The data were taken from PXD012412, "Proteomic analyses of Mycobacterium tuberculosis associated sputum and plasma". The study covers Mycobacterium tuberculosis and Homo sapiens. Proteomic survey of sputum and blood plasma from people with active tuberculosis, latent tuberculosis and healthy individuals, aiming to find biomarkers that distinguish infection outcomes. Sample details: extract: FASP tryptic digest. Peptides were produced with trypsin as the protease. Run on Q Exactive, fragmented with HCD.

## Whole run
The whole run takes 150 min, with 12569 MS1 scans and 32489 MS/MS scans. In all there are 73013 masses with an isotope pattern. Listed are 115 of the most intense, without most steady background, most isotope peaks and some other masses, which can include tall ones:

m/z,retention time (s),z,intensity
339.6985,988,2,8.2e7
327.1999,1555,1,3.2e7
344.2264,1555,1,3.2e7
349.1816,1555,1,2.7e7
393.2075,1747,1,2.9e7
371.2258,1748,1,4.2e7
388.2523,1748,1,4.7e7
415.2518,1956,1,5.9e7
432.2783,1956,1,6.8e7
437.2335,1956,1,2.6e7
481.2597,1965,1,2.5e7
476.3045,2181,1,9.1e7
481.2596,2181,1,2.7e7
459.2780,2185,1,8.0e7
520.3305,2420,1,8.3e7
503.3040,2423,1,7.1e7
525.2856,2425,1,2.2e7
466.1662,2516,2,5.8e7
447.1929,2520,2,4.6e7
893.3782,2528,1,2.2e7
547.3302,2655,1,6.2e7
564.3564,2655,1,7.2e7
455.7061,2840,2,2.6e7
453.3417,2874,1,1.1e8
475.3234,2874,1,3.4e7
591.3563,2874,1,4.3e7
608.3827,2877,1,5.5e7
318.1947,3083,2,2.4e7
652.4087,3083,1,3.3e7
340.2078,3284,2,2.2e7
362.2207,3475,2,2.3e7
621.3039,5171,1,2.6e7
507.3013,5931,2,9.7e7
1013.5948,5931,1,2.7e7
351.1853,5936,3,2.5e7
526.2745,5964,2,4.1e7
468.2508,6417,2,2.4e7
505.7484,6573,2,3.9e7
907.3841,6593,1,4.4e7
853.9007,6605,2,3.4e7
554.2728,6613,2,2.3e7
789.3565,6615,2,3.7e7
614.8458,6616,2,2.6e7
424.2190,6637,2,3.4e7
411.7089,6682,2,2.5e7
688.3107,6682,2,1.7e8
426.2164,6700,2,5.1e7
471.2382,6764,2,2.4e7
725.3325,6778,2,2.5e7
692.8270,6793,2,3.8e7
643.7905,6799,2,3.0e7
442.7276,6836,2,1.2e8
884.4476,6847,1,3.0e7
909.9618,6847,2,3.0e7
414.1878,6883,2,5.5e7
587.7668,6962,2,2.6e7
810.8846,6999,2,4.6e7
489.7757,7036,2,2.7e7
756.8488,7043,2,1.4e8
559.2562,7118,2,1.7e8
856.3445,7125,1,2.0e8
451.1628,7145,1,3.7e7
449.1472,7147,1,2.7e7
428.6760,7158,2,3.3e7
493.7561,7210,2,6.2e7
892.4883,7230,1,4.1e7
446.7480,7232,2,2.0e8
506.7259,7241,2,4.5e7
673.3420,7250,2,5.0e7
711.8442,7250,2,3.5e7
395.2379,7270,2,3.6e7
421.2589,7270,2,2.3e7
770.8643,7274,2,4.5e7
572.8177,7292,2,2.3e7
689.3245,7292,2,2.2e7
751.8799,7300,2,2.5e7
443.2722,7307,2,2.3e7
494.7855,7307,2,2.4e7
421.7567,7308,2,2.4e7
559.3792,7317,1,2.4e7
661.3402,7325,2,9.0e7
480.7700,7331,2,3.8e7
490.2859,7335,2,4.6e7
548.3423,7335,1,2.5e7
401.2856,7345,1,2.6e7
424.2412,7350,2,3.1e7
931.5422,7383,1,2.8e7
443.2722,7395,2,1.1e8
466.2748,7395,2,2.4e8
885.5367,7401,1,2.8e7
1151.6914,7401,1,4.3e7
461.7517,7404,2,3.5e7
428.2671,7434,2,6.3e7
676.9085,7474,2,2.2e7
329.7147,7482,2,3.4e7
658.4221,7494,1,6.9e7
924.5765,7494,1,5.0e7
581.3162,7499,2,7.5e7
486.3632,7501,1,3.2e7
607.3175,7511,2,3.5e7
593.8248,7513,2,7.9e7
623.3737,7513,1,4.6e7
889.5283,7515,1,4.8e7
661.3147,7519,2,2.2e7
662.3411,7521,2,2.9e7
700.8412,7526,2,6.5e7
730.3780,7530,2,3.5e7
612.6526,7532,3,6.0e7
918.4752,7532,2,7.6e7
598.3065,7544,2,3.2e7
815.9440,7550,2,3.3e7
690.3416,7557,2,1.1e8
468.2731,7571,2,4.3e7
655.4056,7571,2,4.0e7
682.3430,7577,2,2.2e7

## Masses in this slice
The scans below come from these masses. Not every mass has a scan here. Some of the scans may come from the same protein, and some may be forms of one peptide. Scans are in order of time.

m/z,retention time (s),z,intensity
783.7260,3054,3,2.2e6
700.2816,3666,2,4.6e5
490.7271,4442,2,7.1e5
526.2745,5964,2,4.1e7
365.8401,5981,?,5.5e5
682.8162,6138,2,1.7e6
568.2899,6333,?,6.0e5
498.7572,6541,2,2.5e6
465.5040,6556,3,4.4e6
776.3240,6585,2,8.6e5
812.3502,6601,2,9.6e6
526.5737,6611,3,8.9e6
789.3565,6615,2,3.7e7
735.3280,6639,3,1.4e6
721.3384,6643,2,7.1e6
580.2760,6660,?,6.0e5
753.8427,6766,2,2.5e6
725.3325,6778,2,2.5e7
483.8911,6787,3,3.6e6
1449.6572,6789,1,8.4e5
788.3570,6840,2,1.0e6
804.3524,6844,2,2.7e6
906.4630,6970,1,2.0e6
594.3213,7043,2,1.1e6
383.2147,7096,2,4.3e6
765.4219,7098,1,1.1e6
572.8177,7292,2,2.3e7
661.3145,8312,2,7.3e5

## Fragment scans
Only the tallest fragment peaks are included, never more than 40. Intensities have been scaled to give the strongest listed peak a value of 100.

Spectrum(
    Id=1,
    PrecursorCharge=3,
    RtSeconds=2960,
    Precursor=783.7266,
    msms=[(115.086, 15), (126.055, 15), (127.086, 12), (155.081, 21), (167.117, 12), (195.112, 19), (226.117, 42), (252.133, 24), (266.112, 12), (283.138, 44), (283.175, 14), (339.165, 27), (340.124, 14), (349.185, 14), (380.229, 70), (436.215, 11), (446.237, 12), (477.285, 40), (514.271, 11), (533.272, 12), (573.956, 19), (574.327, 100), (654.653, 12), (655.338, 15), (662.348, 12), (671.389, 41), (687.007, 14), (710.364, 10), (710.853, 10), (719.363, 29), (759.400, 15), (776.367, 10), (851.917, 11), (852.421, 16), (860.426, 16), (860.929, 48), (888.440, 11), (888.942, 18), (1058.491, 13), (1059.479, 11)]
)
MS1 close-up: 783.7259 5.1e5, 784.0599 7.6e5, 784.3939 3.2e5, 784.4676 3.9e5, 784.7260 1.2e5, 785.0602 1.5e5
Ranked matches: unassigned

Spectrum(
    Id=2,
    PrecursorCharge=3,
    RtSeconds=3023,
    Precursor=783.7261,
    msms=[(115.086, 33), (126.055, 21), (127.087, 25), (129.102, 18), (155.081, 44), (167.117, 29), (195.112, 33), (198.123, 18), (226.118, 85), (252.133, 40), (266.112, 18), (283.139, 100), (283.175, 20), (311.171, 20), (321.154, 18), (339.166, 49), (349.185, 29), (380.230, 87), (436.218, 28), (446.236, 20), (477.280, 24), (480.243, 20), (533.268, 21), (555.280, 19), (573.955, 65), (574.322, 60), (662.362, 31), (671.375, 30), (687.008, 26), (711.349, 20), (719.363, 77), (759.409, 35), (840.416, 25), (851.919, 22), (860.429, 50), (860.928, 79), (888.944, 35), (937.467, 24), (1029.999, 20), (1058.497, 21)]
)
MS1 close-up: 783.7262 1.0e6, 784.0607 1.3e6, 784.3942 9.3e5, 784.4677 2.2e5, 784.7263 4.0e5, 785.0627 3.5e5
Ranked matches: unknown

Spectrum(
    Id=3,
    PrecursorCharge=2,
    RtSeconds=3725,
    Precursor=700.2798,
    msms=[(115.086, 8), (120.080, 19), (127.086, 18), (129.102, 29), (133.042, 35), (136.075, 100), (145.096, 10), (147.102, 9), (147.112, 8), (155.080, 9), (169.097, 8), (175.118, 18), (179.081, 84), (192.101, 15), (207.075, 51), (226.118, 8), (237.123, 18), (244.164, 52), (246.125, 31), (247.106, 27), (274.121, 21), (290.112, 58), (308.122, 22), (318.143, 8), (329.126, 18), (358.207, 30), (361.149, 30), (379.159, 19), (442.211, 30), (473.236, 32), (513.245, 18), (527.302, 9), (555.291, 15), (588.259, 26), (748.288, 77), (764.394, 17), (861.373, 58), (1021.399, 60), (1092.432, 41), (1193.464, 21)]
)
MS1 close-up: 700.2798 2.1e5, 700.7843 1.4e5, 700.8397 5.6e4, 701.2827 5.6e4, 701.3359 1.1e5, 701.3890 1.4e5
Ranked matches:
1. [Carbamyl]-YTAC[Carbamidomethyl]LC[Carbamidomethyl]DDNPK (90%)
Fragment annotation: y1-H2O = 129.10, imm. C(cam) = 133.04, imm. Y = 136.08, y1 = 147.11, a1 = 179.08, b1 = 207.08, y2 = 244.16, internal C[Carbamidomethyl]L-CO = 246.13, internal C[Carbamidomethyl]L = 274.12, b2-H2O = 290.11, b2 = 308.12, y3 = 358.21, b3-H2O = 361.15, b3 = 379.16, y4 = 473.24, y5 = 588.26, y6 = 748.29, y7 = 861.37, y8 = 1021.40, y9 = 1092.43

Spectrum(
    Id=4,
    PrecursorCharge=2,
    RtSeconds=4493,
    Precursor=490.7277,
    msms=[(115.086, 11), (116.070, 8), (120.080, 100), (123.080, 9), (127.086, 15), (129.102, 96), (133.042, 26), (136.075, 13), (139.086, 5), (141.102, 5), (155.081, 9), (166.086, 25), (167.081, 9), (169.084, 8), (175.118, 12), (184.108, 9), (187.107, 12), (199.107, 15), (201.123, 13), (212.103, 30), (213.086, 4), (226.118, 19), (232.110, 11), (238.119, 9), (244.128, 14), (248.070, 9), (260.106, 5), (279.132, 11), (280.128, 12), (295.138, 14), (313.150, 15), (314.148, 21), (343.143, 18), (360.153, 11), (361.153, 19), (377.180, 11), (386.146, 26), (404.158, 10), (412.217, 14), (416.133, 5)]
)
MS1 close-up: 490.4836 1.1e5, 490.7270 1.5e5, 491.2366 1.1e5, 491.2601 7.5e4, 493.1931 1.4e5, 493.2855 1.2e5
Ranked matches:
1. [Carbamidomethyl]-VSC[Carbamidomethyl]VTPNF (70%)
Fragment annotation: imm. F = 120.08, a1 = 129.10, imm. C(cam) = 133.04, y1 = 166.09, internal PN-CO = 184.11, internal TP = 199.11, internal VT = 201.12, internal PN = 212.10, b2-H2O = 226.12, internal C[Carbamidomethyl]V-CO = 232.11, b2 = 244.13, internal SC[Carbamidomethyl] = 248.07, internal C[Carbamidomethyl]V = 260.11, y2 = 280.13, internal TPN-H2O = 295.14, internal TPN = 313.15, internal C[Carbamidomethyl]VT-H2O = 343.14, y3-NH3 = 360.15, internal C[Carbamidomethyl]VT = 361.15, y3 = 377.18, b3-H2O = 386.15, b3 = 404.16, internal VTPN = 412.22

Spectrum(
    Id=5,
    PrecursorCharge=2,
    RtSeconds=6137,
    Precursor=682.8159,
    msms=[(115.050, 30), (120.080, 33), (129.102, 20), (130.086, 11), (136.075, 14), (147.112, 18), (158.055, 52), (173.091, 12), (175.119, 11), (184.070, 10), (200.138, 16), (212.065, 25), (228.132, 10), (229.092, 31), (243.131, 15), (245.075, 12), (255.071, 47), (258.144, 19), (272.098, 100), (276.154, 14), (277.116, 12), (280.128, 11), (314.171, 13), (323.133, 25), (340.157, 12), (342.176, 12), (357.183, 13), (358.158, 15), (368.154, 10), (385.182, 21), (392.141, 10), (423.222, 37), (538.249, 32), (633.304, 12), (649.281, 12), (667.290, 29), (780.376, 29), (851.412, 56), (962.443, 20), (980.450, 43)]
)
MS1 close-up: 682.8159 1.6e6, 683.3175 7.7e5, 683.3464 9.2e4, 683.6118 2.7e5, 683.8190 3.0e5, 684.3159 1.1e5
Ranked matches:
1. [Carbamyl]-NNLEALEDFEK (85%)
Fragment annotation: imm. F = 120.08, y1-H2O = 129.10, y1-NH3 = 130.09, y1 = 147.11, b1 = 158.06, internal NL-CO = 200.14, internal NL = 228.13, internal LE = 243.13, internal ED = 245.08, b2-NH3 = 255.07, y2-H2O = 258.14, b2 = 272.10, y2 = 276.15, internal FE = 277.12, internal LEA = 314.17, a3 = 357.18, internal LED = 358.16, b3-NH3 = 368.15, b3 = 385.18, internal EDF = 392.14, y3 = 423.22, y4 = 538.25, y5-H2O = 649.28, y5 = 667.29, y6 = 780.38, y7 = 851.41, y8-H2O = 962.44, y8 = 980.45

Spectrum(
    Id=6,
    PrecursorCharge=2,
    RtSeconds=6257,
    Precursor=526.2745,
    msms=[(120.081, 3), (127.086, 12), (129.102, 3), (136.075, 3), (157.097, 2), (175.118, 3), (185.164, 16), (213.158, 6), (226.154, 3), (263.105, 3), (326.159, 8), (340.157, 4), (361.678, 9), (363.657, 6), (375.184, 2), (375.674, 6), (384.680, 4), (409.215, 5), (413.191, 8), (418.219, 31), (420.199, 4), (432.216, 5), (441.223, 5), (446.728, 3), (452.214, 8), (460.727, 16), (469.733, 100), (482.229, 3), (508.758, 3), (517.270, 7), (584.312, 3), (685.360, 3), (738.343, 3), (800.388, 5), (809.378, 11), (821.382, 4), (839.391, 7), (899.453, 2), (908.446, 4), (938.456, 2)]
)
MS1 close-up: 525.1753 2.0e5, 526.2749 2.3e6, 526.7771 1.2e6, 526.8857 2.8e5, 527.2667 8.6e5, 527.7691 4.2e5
Ranked matches: unassigned

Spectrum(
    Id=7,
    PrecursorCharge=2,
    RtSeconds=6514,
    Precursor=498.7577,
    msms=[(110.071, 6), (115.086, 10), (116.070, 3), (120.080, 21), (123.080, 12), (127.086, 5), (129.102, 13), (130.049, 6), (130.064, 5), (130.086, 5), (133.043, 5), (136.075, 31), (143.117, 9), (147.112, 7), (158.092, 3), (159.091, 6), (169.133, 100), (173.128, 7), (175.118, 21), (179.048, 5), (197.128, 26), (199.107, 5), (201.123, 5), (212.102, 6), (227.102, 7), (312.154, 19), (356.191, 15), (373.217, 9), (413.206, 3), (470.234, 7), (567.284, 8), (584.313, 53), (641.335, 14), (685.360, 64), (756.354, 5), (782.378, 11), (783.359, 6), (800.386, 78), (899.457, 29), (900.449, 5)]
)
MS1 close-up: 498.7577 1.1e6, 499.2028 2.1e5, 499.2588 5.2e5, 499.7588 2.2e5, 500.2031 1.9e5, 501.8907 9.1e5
Ranked matches:
1. PVDTPNPTR (99%)
Fragment annotation: y1-NH3 = 158.09, a2 = 169.13, y1 = 175.12, b2 = 197.13, internal TP = 199.11, internal PN = 212.10, b3 = 312.15, y3-NH3 = 356.19, y3 = 373.22, b4 = 413.21, y4-NH3 = 470.23, y5-NH3 = 567.28, y5 = 584.31, y6 = 685.36, y7-H2O = 782.38, y7-NH3 = 783.36, y7 = 800.39, y8 = 899.46

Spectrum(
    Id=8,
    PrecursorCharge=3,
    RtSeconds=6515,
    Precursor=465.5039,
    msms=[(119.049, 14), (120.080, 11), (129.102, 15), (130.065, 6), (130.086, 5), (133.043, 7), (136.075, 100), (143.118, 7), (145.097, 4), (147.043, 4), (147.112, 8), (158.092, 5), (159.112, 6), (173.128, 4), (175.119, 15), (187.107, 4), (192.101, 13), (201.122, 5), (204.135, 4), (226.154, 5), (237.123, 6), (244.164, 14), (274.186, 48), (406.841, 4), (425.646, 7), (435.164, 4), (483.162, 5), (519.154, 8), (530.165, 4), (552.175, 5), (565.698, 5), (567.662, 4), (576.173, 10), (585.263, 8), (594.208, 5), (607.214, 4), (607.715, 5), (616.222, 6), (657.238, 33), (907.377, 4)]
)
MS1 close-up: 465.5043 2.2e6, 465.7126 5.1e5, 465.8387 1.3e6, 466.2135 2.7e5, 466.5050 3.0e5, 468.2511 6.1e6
Ranked matches:
1. YTAC[Carbamidomethyl]LC[Carbamidomethyl]DDNPK + a calcium ion in place of two protons (+37.947 Da) (site open) (75%)
Fragment annotation: y1-H2O = 129.10, y1-NH3 = 130.09, imm. C(cam) = 133.04, imm. Y = 136.08, y1 = 147.11, y2-H2O = 226.15, y4++ = 237.12, y2 = 244.16, y9++ = 565.70, y10-H2O++ = 607.21, y10-H2O++ isotope = 607.72, y10++ = 616.22

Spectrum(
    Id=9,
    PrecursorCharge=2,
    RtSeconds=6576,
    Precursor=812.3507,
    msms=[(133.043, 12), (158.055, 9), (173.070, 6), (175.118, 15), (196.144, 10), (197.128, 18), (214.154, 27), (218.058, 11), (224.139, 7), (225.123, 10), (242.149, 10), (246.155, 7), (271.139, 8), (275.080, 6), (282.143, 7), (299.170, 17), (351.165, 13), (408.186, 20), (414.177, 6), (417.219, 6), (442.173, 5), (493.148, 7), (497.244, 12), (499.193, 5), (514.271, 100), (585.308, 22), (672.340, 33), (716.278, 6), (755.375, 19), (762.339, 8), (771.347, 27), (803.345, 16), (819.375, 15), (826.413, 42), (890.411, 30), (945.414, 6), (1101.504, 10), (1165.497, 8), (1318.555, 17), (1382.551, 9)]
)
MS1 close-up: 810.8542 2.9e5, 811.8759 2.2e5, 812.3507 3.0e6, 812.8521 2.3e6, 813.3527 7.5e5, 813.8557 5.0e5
Ranked matches:
1. QLGC[Carbamidomethyl]GW[Dioxidation]AM[Oxidation]SAPGNAR (90%)
Fragment annotation: imm. C(cam) = 133.04, y1 = 175.12, a2 = 214.15, internal GC[Carbamidomethyl] = 218.06, b2-H2O = 224.14, b2-NH3 = 225.12, b2 = 242.15, y2 = 246.16, internal GC[Carbamidomethyl]G = 275.08, b3-NH3 = 282.14, b3 = 299.17, y4 = 417.22, b4-NH3 = 442.17, internal GC[Carbamidomethyl]GW[Dioxidation] = 493.15, y5-NH3 = 497.24, b5-NH3 = 499.19, y5 = 514.27, y6 = 585.31, y7 = 672.34, b6-H2O = 716.28, y8-CH4SO = 755.38, precursor-H2O++ = 803.35, y8 = 819.38, y9-CH4SO = 826.41, y9 = 890.41, y11-CH4SO = 1101.50, y11 = 1165.50, y13-CH4SO = 1318.56, y13 = 1382.55

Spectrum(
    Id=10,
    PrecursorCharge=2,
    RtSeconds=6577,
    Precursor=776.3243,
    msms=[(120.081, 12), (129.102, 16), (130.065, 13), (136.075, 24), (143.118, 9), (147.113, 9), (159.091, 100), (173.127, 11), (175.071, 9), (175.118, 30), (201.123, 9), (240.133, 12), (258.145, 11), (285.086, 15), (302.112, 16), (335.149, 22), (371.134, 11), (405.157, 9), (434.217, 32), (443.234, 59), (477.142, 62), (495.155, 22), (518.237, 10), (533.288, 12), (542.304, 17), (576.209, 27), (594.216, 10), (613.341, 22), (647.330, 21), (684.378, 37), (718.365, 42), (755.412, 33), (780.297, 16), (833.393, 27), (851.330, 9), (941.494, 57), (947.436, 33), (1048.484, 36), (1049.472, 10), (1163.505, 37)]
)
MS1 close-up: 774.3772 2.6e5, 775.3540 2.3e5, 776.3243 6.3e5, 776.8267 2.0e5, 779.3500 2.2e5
Ranked matches:
1. DSWDTNDANVVC[Carbamidomethyl]R (99%)
Fragment annotation: imm. W = 159.09, a2 = 175.07, y1 = 175.12, internal WD = 302.11, y2 = 335.15, b3-H2O = 371.13, y3 = 434.22, y4 = 533.29, y5 = 647.33, y6 = 718.37, y7 = 833.39, y8 = 947.44, y9 = 1048.48, y10 = 1163.51

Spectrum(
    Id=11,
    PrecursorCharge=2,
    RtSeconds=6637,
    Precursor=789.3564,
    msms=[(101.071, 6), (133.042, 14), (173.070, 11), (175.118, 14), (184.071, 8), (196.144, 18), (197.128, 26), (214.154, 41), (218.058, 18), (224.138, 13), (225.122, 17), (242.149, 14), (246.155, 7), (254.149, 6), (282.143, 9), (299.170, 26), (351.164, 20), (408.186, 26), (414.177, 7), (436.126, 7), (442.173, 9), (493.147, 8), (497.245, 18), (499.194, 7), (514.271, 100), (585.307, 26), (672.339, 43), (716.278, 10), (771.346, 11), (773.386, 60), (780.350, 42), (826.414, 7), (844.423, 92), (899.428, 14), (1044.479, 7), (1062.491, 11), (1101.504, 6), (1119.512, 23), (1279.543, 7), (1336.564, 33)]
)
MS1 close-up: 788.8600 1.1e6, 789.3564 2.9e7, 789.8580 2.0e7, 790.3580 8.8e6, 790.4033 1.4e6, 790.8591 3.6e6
Ranked matches:
1. QLGC[Carbamidomethyl]GW[Dioxidation]ATSAPGNAR (90%)
Fragment annotation: a1 = 101.07, imm. C(cam) = 133.04, y1 = 175.12, a2 = 214.15, internal GC[Carbamidomethyl] = 218.06, b2-H2O = 224.14, b2-NH3 = 225.12, b2 = 242.15, y2 = 246.16, b3-NH3 = 282.14, b3 = 299.17, internal C[Carbamidomethyl]GW[Dioxidation] = 436.13, b4-NH3 = 442.17, internal GC[Carbamidomethyl]GW[Dioxidation] = 493.15, y5-NH3 = 497.25, b5-NH3 = 499.19, y5 = 514.27, y6 = 585.31, y7 = 672.34, b6-H2O = 716.28, y8 = 773.39, precursor-H2O++ = 780.35, y9-H2O = 826.41, y9 = 844.42, y10-H2O = 1044.48, y10 = 1062.49, y11-H2O = 1101.50, y11 = 1119.51, y12 = 1279.54, y13 = 1336.56

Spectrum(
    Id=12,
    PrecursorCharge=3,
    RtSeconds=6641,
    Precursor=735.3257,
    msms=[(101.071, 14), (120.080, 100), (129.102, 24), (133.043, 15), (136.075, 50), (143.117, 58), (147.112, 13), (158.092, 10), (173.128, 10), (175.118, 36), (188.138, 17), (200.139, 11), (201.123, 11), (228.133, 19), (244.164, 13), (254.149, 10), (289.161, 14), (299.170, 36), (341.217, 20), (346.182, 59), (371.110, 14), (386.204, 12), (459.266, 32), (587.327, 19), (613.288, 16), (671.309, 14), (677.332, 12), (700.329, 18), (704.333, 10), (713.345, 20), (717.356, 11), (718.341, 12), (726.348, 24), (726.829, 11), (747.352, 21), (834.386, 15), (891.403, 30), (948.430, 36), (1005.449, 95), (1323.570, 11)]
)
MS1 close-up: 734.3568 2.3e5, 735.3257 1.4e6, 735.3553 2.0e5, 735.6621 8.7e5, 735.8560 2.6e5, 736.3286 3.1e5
Ranked matches:
1. [Carbamidomethyl]-LQSSSASYGGGFGGGSC[Carbamidomethyl]QLGGGR (70%)
Fragment annotation: imm. Q = 101.07, imm. F = 120.08, imm. C(cam) = 133.04, imm. Y = 136.08, a1 = 143.12, y1-NH3 = 158.09, y1 = 175.12, internal LGG = 228.13, y3 = 289.16, b2 = 299.17, y4 = 346.18, b3 = 386.20, y5 = 459.27, y6 = 587.33, b6-H2O = 613.29, b7-H2O = 700.33, b7 = 718.34, y7 = 747.35, y8 = 834.39, y9 = 891.40, y10 = 948.43, y11 = 1005.45, y15 = 1323.57

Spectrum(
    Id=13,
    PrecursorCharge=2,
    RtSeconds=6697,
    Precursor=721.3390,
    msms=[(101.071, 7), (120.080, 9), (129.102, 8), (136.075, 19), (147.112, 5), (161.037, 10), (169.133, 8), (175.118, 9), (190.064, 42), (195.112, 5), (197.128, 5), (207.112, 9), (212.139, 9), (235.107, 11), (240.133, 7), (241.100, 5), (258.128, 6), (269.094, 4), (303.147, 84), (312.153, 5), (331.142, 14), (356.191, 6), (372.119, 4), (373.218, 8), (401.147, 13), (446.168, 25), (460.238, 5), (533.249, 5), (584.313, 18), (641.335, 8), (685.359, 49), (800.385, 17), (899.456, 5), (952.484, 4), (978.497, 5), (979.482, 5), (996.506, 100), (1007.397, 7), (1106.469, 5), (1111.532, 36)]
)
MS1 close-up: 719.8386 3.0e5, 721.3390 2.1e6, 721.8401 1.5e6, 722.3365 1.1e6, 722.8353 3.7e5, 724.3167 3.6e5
Ranked matches: not identified

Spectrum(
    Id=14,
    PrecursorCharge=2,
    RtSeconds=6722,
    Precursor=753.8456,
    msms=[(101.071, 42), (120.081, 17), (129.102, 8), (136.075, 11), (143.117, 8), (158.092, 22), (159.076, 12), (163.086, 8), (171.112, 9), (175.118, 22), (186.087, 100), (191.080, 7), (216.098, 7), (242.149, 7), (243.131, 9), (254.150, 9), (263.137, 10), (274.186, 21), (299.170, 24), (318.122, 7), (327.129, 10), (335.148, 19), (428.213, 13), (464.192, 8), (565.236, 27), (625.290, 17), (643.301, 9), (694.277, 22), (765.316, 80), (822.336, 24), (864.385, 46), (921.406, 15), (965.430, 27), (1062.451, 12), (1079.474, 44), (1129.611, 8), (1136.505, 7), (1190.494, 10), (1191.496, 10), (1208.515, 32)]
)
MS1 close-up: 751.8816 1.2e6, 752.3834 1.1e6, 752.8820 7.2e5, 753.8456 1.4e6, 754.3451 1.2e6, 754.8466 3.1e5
Ranked matches:
1. [Carbamidomethyl]-AGLENTVAETEC[Carbamidomethyl]R (75%)
Fragment annotation: a1 = 101.07, internal GL-CO = 143.12, a2 = 158.09, internal GL = 171.11, y1 = 175.12, b2 = 186.09, internal NT = 216.10, internal LE = 243.13, b3 = 299.17, y2-NH3 = 318.12, y2 = 335.15, b4 = 428.21, y3 = 464.19, y4 = 565.24, b6-H2O = 625.29, b6 = 643.30, y5 = 694.28, y6 = 765.32, y7 = 864.39, y8 = 965.43, y9-NH3 = 1062.45, y9 = 1079.47, y10-NH3 = 1191.50, y10 = 1208.52

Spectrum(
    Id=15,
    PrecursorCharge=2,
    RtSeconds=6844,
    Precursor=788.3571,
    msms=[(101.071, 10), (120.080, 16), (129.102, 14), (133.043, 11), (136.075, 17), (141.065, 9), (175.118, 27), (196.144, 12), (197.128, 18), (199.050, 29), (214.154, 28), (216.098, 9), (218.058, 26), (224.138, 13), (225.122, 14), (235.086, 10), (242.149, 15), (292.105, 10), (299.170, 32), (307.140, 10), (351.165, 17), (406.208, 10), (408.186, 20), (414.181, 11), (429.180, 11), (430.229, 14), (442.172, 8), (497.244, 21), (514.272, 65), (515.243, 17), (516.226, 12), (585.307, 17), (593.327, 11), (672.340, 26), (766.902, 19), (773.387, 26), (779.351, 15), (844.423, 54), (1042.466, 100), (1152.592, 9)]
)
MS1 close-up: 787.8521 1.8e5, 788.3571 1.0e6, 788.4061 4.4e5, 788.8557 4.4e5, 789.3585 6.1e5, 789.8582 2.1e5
Compared with scan 9, the neutral mass is about 47.99 Da lighter. Recurring here: scan 9's b2, b3, y1, y5, y6 and y7.
Ranked matches:
1. QLGC[Carbamidomethyl]GWAMSAPGNAR (99%)
Fragment annotation: a1 = 101.07, imm. C(cam) = 133.04, y1 = 175.12, a2 = 214.15, b2-H2O = 224.14, b2-NH3 = 225.12, b2 = 242.15, b3 = 299.17, b4-NH3 = 442.17, y5-NH3 = 497.24, y5 = 514.27, b5 = 516.23, y6 = 585.31, y7 = 672.34, precursor-H2O++ = 779.35

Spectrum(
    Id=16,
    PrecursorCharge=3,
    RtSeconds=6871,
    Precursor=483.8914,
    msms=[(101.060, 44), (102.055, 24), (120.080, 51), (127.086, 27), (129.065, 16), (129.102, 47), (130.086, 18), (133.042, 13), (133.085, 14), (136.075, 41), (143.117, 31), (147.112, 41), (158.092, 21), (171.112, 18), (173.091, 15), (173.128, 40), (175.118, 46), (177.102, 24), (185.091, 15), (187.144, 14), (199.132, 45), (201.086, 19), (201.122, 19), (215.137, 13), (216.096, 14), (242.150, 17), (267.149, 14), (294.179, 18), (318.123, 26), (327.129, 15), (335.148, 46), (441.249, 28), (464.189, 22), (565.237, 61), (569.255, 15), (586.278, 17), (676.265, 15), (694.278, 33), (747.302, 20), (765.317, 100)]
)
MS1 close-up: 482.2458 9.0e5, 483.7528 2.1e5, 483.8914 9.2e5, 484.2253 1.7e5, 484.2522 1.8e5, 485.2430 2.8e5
Ranked matches:
1. AGLENTVAETEC[Carbamidomethyl]R (90%)
2. AGLENSLAETEC[Carbamidomethyl]R (5%)
The evidence is split between these peptides.
Fragment annotation, assuming the first: imm. E = 102.06, b2 = 129.07, imm. C(cam) = 133.04, internal GL-CO = 143.12, y1-NH3 = 158.09, internal GL = 171.11, internal AE-CO = 173.09, internal TV-CO = 173.13, y1 = 175.12, internal AE = 201.09, internal TV = 201.12, internal NT = 216.10, b3 = 242.15, y2-NH3 = 318.12, y2 = 335.15, y3 = 464.19, y4 = 565.24, b6-NH3 = 569.26, b6 = 586.28, y5-H2O = 676.27, y5 = 694.28, y6-H2O = 747.30, y6 = 765.32

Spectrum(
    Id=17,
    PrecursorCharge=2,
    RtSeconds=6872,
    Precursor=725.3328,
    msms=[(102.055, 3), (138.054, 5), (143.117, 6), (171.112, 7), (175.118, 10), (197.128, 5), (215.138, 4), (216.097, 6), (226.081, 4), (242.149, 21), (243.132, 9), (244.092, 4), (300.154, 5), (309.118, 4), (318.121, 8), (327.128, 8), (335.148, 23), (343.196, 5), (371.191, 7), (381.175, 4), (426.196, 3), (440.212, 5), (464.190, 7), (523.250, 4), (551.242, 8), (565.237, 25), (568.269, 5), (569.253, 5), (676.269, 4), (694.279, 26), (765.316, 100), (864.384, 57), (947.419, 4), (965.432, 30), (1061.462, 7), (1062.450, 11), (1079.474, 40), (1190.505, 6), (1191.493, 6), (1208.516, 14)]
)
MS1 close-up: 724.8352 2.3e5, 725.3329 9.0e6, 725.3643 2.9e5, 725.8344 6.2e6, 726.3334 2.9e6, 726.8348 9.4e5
The same neutral mass as scan 16, in a different charge state and at about the same time. Recurring here: that scan's b3, y1, y2, y3, y4, y5 and y6.
Ranked matches:
1. AGLENTVAETEC[Carbamidomethyl]R (99%)
Fragment annotation: imm. E = 102.06, internal GL-CO = 143.12, internal GL = 171.11, y1 = 175.12, internal LE-CO = 215.14, internal NT = 216.10, internal EN-H2O = 226.08, b3 = 242.15, internal LE = 243.13, internal EN = 244.09, internal GLE = 300.15, y2-NH3 = 318.12, y2 = 335.15, a4 = 343.20, b4 = 371.19, y3 = 464.19, y4 = 565.24, b6-H2O = 568.27, b6-NH3 = 569.25, y5-H2O = 676.27, y5 = 694.28, y6 = 765.32, y7 = 864.38, y8-H2O = 947.42, y8 = 965.43, y9-H2O = 1061.46, y9-NH3 = 1062.45, y9 = 1079.47, y10-H2O = 1190.51, y10-NH3 = 1191.49, y10 = 1208.52

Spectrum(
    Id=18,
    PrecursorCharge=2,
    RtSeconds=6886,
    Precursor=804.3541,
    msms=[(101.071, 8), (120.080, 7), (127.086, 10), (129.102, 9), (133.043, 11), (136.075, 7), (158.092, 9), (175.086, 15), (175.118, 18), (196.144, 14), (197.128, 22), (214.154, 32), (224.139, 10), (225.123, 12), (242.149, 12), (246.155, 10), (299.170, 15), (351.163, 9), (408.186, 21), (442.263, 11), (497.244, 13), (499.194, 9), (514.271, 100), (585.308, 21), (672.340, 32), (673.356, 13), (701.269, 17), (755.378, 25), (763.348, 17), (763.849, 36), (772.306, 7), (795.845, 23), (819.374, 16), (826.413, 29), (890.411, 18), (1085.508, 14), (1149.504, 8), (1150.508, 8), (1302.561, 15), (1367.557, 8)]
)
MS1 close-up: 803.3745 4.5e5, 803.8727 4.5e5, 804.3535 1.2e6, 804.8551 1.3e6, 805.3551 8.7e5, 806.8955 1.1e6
Relative to scan 9, the neutral mass is about 15.99 Da lighter. The peaks in common include scan 9's b3, y1, y2, y5, y6, y7, y8 and y9. Shifted by that mass: scan 9's y11 to 1149.50.
Ranked matches:
1. QLGC[Carbamidomethyl]GW[Oxidation]AM[Oxidation]SAPGNAR (75%)
Fragment annotation: a1 = 101.07, imm. C(cam) = 133.04, y1-NH3 = 158.09, y1 = 175.12, a2 = 214.15, b2-H2O = 224.14, b2-NH3 = 225.12, b2 = 242.15, y2 = 246.16, b3 = 299.17, y5-NH3 = 497.24, b5-NH3 = 499.19, y5 = 514.27, y6 = 585.31, y7 = 672.34, b6-NH3 = 701.27, y8-CH4SO = 755.38, b7-NH3 = 772.31, precursor-NH3++ = 795.85, y8 = 819.37, y9-CH4SO = 826.41, y9 = 890.41, y11-CH4SO = 1085.51, y11 = 1149.50, y11 isotope = 1150.51, y13-CH4SO = 1302.56

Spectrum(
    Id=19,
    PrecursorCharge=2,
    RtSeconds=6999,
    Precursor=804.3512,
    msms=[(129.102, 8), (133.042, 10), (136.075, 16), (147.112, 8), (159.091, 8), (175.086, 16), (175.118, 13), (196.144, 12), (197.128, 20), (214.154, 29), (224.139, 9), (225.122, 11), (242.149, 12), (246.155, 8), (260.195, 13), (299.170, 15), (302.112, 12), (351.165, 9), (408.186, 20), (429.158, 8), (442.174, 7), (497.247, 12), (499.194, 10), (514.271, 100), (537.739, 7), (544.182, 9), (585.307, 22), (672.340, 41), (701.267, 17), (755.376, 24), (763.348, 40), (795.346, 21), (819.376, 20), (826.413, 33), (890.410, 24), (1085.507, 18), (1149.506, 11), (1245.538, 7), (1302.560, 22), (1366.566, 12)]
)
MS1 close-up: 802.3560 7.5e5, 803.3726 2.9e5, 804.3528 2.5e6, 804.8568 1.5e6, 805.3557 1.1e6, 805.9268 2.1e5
Compared with scan 9, the neutral mass is about 16.00 Da lighter. The peaks in common include scan 9's b3, y1, y2, y5, y6, y7, y8 and y9. Moved by the same mass: scan 9's y11 to 1149.51, y13 to 1366.57.
Ranked matches:
1. QLGC[Carbamidomethyl]GW[Oxidation]AM[Oxidation]SAPGNAR (75%)
Fragment annotation: imm. C(cam) = 133.04, imm. W = 159.09, y1 = 175.12, a2 = 214.15, b2-H2O = 224.14, b2-NH3 = 225.12, b2 = 242.15, y2 = 246.16, b3 = 299.17, b4-NH3 = 442.17, y5-NH3 = 497.25, b5-NH3 = 499.19, y5 = 514.27, y10-H2O++ = 537.74, y6 = 585.31, y7 = 672.34, b6-NH3 = 701.27, y8-CH4SO = 755.38, precursor-H2O++ = 795.35, y8 = 819.38, y9-CH4SO = 826.41, y9 = 890.41, y11-CH4SO = 1085.51, y11 = 1149.51, y12-CH4SO = 1245.54, y13-CH4SO = 1302.56, y13 = 1366.57

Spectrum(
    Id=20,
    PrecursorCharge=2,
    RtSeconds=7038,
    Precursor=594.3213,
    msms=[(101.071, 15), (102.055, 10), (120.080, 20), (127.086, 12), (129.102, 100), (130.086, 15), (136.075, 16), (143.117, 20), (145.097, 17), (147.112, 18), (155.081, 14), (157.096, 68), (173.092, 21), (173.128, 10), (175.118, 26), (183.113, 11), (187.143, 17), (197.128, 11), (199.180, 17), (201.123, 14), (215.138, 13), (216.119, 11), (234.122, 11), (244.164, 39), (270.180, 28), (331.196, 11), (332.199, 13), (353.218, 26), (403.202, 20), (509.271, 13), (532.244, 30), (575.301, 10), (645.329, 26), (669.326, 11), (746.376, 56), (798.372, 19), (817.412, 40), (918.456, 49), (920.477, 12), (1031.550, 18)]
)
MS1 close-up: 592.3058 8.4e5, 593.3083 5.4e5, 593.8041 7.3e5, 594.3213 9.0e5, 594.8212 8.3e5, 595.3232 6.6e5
Ranked matches:
1. [Carbamyl]-ILTATIENNR (85%)
Fragment annotation: imm. E = 102.06, a1 = 129.10, internal TA-CO = 145.10, internal TA-H2O = 155.08, b1 = 157.10, internal TA = 173.09, y1 = 175.12, internal LT-CO = 187.14, internal LT-H2O = 197.13, internal LT = 215.14, b2 = 270.18, b3-H2O = 353.22, y3 = 403.20, y4 = 532.24, y5 = 645.33, y6 = 746.38, y7 = 817.41, y8 = 918.46, y9 = 1031.55

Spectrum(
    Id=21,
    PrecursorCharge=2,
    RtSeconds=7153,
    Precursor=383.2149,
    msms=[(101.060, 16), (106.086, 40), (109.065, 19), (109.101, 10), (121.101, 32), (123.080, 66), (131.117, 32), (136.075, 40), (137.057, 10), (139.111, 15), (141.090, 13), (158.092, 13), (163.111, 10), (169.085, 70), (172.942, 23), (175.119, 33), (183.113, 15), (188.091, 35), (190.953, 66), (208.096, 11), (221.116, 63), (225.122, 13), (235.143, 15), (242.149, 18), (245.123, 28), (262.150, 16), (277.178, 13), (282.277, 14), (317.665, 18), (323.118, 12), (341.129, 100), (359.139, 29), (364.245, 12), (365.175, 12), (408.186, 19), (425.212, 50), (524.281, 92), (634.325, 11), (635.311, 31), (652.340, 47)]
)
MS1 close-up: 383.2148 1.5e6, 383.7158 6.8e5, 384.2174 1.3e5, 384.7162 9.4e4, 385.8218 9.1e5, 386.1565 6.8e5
Ranked matches:
1. LGYLGSR (90%)
Fragment annotation: imm. Y = 136.08, y1-NH3 = 158.09, y1 = 175.12, y2-NH3 = 245.12, y2 = 262.15, y6-H2O++ = 317.67, y6-H2O = 634.33, y6-NH3 = 635.31, y6 = 652.34

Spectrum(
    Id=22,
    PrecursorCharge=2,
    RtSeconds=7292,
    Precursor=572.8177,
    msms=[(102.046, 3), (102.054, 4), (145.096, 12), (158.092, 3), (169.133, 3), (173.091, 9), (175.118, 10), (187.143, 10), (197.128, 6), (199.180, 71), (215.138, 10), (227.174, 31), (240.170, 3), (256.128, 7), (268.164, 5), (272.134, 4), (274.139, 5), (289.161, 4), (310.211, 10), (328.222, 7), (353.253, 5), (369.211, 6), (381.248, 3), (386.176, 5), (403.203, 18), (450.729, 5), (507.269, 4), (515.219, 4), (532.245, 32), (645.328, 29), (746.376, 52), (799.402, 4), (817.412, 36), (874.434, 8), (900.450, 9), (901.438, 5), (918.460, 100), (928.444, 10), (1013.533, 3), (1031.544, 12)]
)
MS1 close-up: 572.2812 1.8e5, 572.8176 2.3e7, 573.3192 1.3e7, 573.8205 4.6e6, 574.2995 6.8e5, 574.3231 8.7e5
Compared with scan 20, the neutral mass is about 43.01 Da lighter. The peaks in common include that scan's y1, y3, y4, y5, y6, y7, y8 and y9. Shifted by that mass: scan 20's b2 to 227.17.
Ranked matches:
1. ILTATIENNR (99%)
Fragment annotation: imm. E = 102.05, internal TA-CO = 145.10, y1-NH3 = 158.09, internal TA = 173.09, y1 = 175.12, internal LT-CO = 187.14, internal LT-H2O = 197.13, a2 = 199.18, internal LT = 215.14, b2 = 227.17, internal TAT-H2O = 256.13, y2-NH3 = 272.13, internal TAT = 274.14, y2 = 289.16, b3-H2O = 310.21, b3 = 328.22, b4-H2O = 381.25, y3-NH3 = 386.18, y3 = 403.20, y8-H2O++ = 450.73, y9-H2O++ = 507.27, y4-NH3 = 515.22, y4 = 532.25, y5 = 645.33, y6 = 746.38, y7-H2O = 799.40, y7 = 817.41, y8-H2O = 900.45, y8-NH3 = 901.44, y8 = 918.46, y9-H2O = 1013.53, y9 = 1031.54

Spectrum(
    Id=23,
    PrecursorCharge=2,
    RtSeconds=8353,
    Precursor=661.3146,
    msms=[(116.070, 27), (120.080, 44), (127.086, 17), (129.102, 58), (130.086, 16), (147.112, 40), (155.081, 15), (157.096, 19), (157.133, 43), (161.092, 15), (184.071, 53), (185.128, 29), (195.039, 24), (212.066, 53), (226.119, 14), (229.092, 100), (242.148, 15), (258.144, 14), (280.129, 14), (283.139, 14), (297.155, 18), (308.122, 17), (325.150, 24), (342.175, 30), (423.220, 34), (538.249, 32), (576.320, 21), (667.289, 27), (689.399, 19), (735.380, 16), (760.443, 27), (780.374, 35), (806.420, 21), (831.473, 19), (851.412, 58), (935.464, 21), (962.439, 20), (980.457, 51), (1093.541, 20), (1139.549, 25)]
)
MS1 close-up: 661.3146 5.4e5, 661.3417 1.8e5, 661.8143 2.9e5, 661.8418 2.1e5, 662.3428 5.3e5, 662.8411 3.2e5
Against scan 5, the neutral mass is about 43.00 Da lighter. Recurring here: scan 5's y1, y3, y4, y5, y6, y7 and y8. Moved by the same mass: that scan's b2 to 229.09, b3 to 342.18.
Ranked matches:
1. NNLEALEDFEK (99%)
Fragment annotation: imm. F = 120.08, y1-H2O = 129.10, y1-NH3 = 130.09, y1 = 147.11, internal AL-CO = 157.13, internal AL = 185.13, b2-NH3 = 212.07, b2 = 229.09, y2-H2O = 258.14, b3-NH3 = 325.15, b3 = 342.18, y3 = 423.22, y4 = 538.25, y5 = 667.29, y6 = 780.37, y7 = 851.41, y8-H2O = 962.44, y8 = 980.46, y9 = 1093.54

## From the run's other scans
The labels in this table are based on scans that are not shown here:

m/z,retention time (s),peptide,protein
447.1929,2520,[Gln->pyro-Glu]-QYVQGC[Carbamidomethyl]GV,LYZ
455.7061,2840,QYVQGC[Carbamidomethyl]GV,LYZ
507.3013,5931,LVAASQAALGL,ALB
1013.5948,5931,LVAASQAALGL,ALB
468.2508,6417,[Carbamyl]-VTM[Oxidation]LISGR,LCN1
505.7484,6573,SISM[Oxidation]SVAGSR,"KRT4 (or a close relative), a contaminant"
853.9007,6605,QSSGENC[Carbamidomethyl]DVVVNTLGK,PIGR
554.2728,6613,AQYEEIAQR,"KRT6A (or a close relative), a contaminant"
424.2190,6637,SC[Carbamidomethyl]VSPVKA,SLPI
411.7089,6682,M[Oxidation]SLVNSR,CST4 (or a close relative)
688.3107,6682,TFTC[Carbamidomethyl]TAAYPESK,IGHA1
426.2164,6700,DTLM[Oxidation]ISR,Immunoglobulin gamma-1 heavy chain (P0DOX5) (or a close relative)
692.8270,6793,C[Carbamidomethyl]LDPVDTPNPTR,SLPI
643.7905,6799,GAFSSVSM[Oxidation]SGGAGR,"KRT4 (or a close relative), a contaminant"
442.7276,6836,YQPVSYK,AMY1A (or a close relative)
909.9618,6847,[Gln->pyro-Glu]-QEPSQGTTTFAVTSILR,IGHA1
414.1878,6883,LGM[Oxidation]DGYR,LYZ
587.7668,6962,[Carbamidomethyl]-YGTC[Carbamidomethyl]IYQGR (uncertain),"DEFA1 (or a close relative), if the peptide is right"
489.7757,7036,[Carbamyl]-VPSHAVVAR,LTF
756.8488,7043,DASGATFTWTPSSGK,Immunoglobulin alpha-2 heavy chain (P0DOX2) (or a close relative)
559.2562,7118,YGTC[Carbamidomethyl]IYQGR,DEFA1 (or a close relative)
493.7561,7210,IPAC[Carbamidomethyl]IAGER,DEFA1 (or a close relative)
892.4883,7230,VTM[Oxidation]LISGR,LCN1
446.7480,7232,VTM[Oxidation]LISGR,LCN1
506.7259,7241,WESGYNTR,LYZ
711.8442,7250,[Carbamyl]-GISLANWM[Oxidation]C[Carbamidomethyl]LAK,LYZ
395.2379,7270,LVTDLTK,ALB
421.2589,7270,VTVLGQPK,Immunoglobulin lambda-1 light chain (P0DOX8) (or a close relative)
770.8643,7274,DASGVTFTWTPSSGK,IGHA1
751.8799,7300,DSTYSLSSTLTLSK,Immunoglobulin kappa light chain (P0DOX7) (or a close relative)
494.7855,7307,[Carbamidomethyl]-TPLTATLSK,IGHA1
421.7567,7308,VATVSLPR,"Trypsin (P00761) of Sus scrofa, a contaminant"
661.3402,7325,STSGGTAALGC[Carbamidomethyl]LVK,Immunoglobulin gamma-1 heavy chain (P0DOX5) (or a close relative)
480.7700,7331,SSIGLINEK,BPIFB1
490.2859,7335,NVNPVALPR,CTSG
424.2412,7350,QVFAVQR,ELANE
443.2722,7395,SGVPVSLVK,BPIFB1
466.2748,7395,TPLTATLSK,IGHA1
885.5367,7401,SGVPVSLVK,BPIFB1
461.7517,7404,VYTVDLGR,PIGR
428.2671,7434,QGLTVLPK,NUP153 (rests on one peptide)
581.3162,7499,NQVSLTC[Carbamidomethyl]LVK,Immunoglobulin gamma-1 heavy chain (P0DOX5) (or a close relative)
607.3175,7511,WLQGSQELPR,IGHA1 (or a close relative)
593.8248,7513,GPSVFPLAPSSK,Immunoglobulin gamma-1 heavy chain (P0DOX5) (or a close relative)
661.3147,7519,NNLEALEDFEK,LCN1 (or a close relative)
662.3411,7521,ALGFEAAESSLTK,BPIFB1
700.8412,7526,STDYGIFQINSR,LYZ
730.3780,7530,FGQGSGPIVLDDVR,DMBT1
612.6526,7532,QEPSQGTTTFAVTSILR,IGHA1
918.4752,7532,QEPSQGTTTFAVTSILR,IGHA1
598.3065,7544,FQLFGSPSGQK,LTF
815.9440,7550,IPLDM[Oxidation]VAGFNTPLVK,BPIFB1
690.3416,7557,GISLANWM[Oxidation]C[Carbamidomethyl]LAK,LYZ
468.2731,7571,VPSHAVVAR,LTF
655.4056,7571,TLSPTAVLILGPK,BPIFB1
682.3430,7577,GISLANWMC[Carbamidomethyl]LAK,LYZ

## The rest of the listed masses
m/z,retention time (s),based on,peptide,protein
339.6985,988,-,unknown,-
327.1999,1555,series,"likely an ethoxylated polymer, in a series 44.026 Da apart in neutral mass",-
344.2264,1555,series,"likely an ethoxylated polymer, in a series 44.026 Da apart in neutral mass",-
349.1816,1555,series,"likely an ethoxylated polymer, in a series 44.026 Da apart in neutral mass",-
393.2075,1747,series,"likely an ethoxylated polymer, in a series 44.026 Da apart in neutral mass",-
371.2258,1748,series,"likely an ethoxylated polymer, in a series 44.026 Da apart in neutral mass",-
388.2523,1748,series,"likely an ethoxylated polymer, in a series 44.026 Da apart in neutral mass",-
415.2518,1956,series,"likely an ethoxylated polymer, in a series 44.026 Da apart in neutral mass",-
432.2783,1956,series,"likely an ethoxylated polymer, in a series 44.026 Da apart in neutral mass",-
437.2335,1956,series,"likely an ethoxylated polymer, in a series 44.026 Da apart in neutral mass",-
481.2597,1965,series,"likely an ethoxylated polymer, in a series 44.026 Da apart in neutral mass",-
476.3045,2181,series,"likely an ethoxylated polymer, in a series 44.026 Da apart in neutral mass",-
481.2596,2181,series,"likely an ethoxylated polymer, in a series 44.026 Da apart in neutral mass",-
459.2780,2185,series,"likely an ethoxylated polymer, in a series 44.026 Da apart in neutral mass",-
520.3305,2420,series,"likely an ethoxylated polymer, in a series 44.026 Da apart in neutral mass",-
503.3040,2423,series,"likely an ethoxylated polymer, in a series 44.026 Da apart in neutral mass",-
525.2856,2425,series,"likely an ethoxylated polymer, in a series 44.026 Da apart in neutral mass",-
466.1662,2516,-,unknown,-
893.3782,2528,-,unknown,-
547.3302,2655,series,"likely an ethoxylated polymer, in a series 44.026 Da apart in neutral mass",-
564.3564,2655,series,"likely an ethoxylated polymer, in a series 44.026 Da apart in neutral mass",-
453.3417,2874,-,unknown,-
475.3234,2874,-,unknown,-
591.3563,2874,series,"likely an ethoxylated polymer, in a series 44.026 Da apart in neutral mass",-
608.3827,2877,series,"likely an ethoxylated polymer, in a series 44.026 Da apart in neutral mass",-
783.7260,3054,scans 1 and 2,unknown,-
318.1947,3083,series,"likely an ethoxylated polymer, in a series 44.026 Da apart in neutral mass",-
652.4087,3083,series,"likely an ethoxylated polymer, in a series 44.026 Da apart in neutral mass",-
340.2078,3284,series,"likely an ethoxylated polymer, in a series 44.026 Da apart in neutral mass",-
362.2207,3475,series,"likely an ethoxylated polymer, in a series 44.026 Da apart in neutral mass",-
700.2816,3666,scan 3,[Carbamyl]-YTAC[Carbamidomethyl]LC[Carbamidomethyl]DDNPK,PIP
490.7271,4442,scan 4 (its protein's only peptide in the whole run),[Carbamidomethyl]-VSC[Carbamidomethyl]VTPNF (uncertain),"WFDC2, if the peptide is right (rests on one peptide)"
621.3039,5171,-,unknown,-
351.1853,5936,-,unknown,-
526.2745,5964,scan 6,unknown,-
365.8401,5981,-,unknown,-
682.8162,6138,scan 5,[Carbamyl]-NNLEALEDFEK,LCN1 (or a close relative)
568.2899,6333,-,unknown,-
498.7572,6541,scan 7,PVDTPNPTR,SLPI
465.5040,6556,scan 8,YTAC[Carbamidomethyl]LC[Carbamidomethyl]DDNPK with a calcium ion in place of two protons (+37.947 Da); the site is not settled (uncertain),"PIP, if the peptide is right"
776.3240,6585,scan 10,DSWDTNDANVVC[Carbamidomethyl]R,DMBT1
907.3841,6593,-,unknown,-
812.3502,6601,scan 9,QLGC[Carbamidomethyl]GW[Dioxidation]AM[Oxidation]SAPGNAR,DMBT1
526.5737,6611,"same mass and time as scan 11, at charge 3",QLGC[Carbamidomethyl]GW[Dioxidation]ATSAPGNAR,DMBT1
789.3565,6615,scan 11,QLGC[Carbamidomethyl]GW[Dioxidation]ATSAPGNAR,DMBT1
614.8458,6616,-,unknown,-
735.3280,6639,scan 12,[Carbamidomethyl]-LQSSSASYGGGFGGGSC[Carbamidomethyl]QLGGGR (uncertain),"KRT13 (or a close relative), a contaminant, if the peptide is right"
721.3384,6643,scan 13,unknown,-
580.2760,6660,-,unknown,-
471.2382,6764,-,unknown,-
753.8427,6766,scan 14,[Carbamidomethyl]-AGLENTVAETEC[Carbamidomethyl]R (uncertain),"KRT13 (or a close relative), a contaminant, if the peptide is right"
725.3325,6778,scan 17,AGLENTVAETEC[Carbamidomethyl]R,"KRT13 (or a close relative), a contaminant"
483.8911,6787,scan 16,AGLENTVAETEC[Carbamidomethyl]R,"KRT13 (or a close relative), a contaminant"
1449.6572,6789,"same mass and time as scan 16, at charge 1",AGLENTVAETEC[Carbamidomethyl]R,"KRT13 (or a close relative), a contaminant"
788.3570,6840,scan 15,QLGC[Carbamidomethyl]GWAMSAPGNAR,DMBT1
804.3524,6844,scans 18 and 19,QLGC[Carbamidomethyl]GW[Oxidation]AM[Oxidation]SAPGNAR (uncertain),"DMBT1, if the peptide is right"
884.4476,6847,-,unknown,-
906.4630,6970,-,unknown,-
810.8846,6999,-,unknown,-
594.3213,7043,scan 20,[Carbamyl]-ILTATIENNR,"KRT13 (or a close relative), a contaminant"
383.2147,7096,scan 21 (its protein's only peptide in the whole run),LGYLGSR,SOD2 (rests on one peptide)
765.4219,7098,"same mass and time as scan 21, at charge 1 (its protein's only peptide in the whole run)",LGYLGSR,SOD2 (rests on one peptide)
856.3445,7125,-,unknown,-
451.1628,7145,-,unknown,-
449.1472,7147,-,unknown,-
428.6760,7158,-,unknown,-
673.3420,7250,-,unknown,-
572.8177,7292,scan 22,ILTATIENNR,"KRT13 (or a close relative), a contaminant"
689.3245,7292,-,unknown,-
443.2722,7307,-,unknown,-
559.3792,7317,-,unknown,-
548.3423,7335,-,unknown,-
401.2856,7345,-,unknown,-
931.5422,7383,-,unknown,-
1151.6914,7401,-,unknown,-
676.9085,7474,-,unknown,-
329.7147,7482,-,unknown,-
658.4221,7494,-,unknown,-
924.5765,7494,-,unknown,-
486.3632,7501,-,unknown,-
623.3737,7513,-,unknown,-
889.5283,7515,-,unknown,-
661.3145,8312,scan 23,NNLEALEDFEK,LCN1 (or a close relative)

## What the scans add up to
- Scans 9, 10, 11 and 15: 3 peptides of Scavenger receptor cysteine-rich domain-containing protein DMBT1 (DMBT1, Q9UGM3). These scans cover residues 129-141, 403-417 and 1033-1047 of its 2413 residues. Scans 18 and 19 may belong here too.
- Scans 16, 17, 20 and 22: 2 peptides of Keratin, type I cytoskeletal 13 (KRT13, P13646), a common contaminant. These scans cover residues 166-175 and 343-355 of its 458 residues. Scans 12 and 14 may belong here too.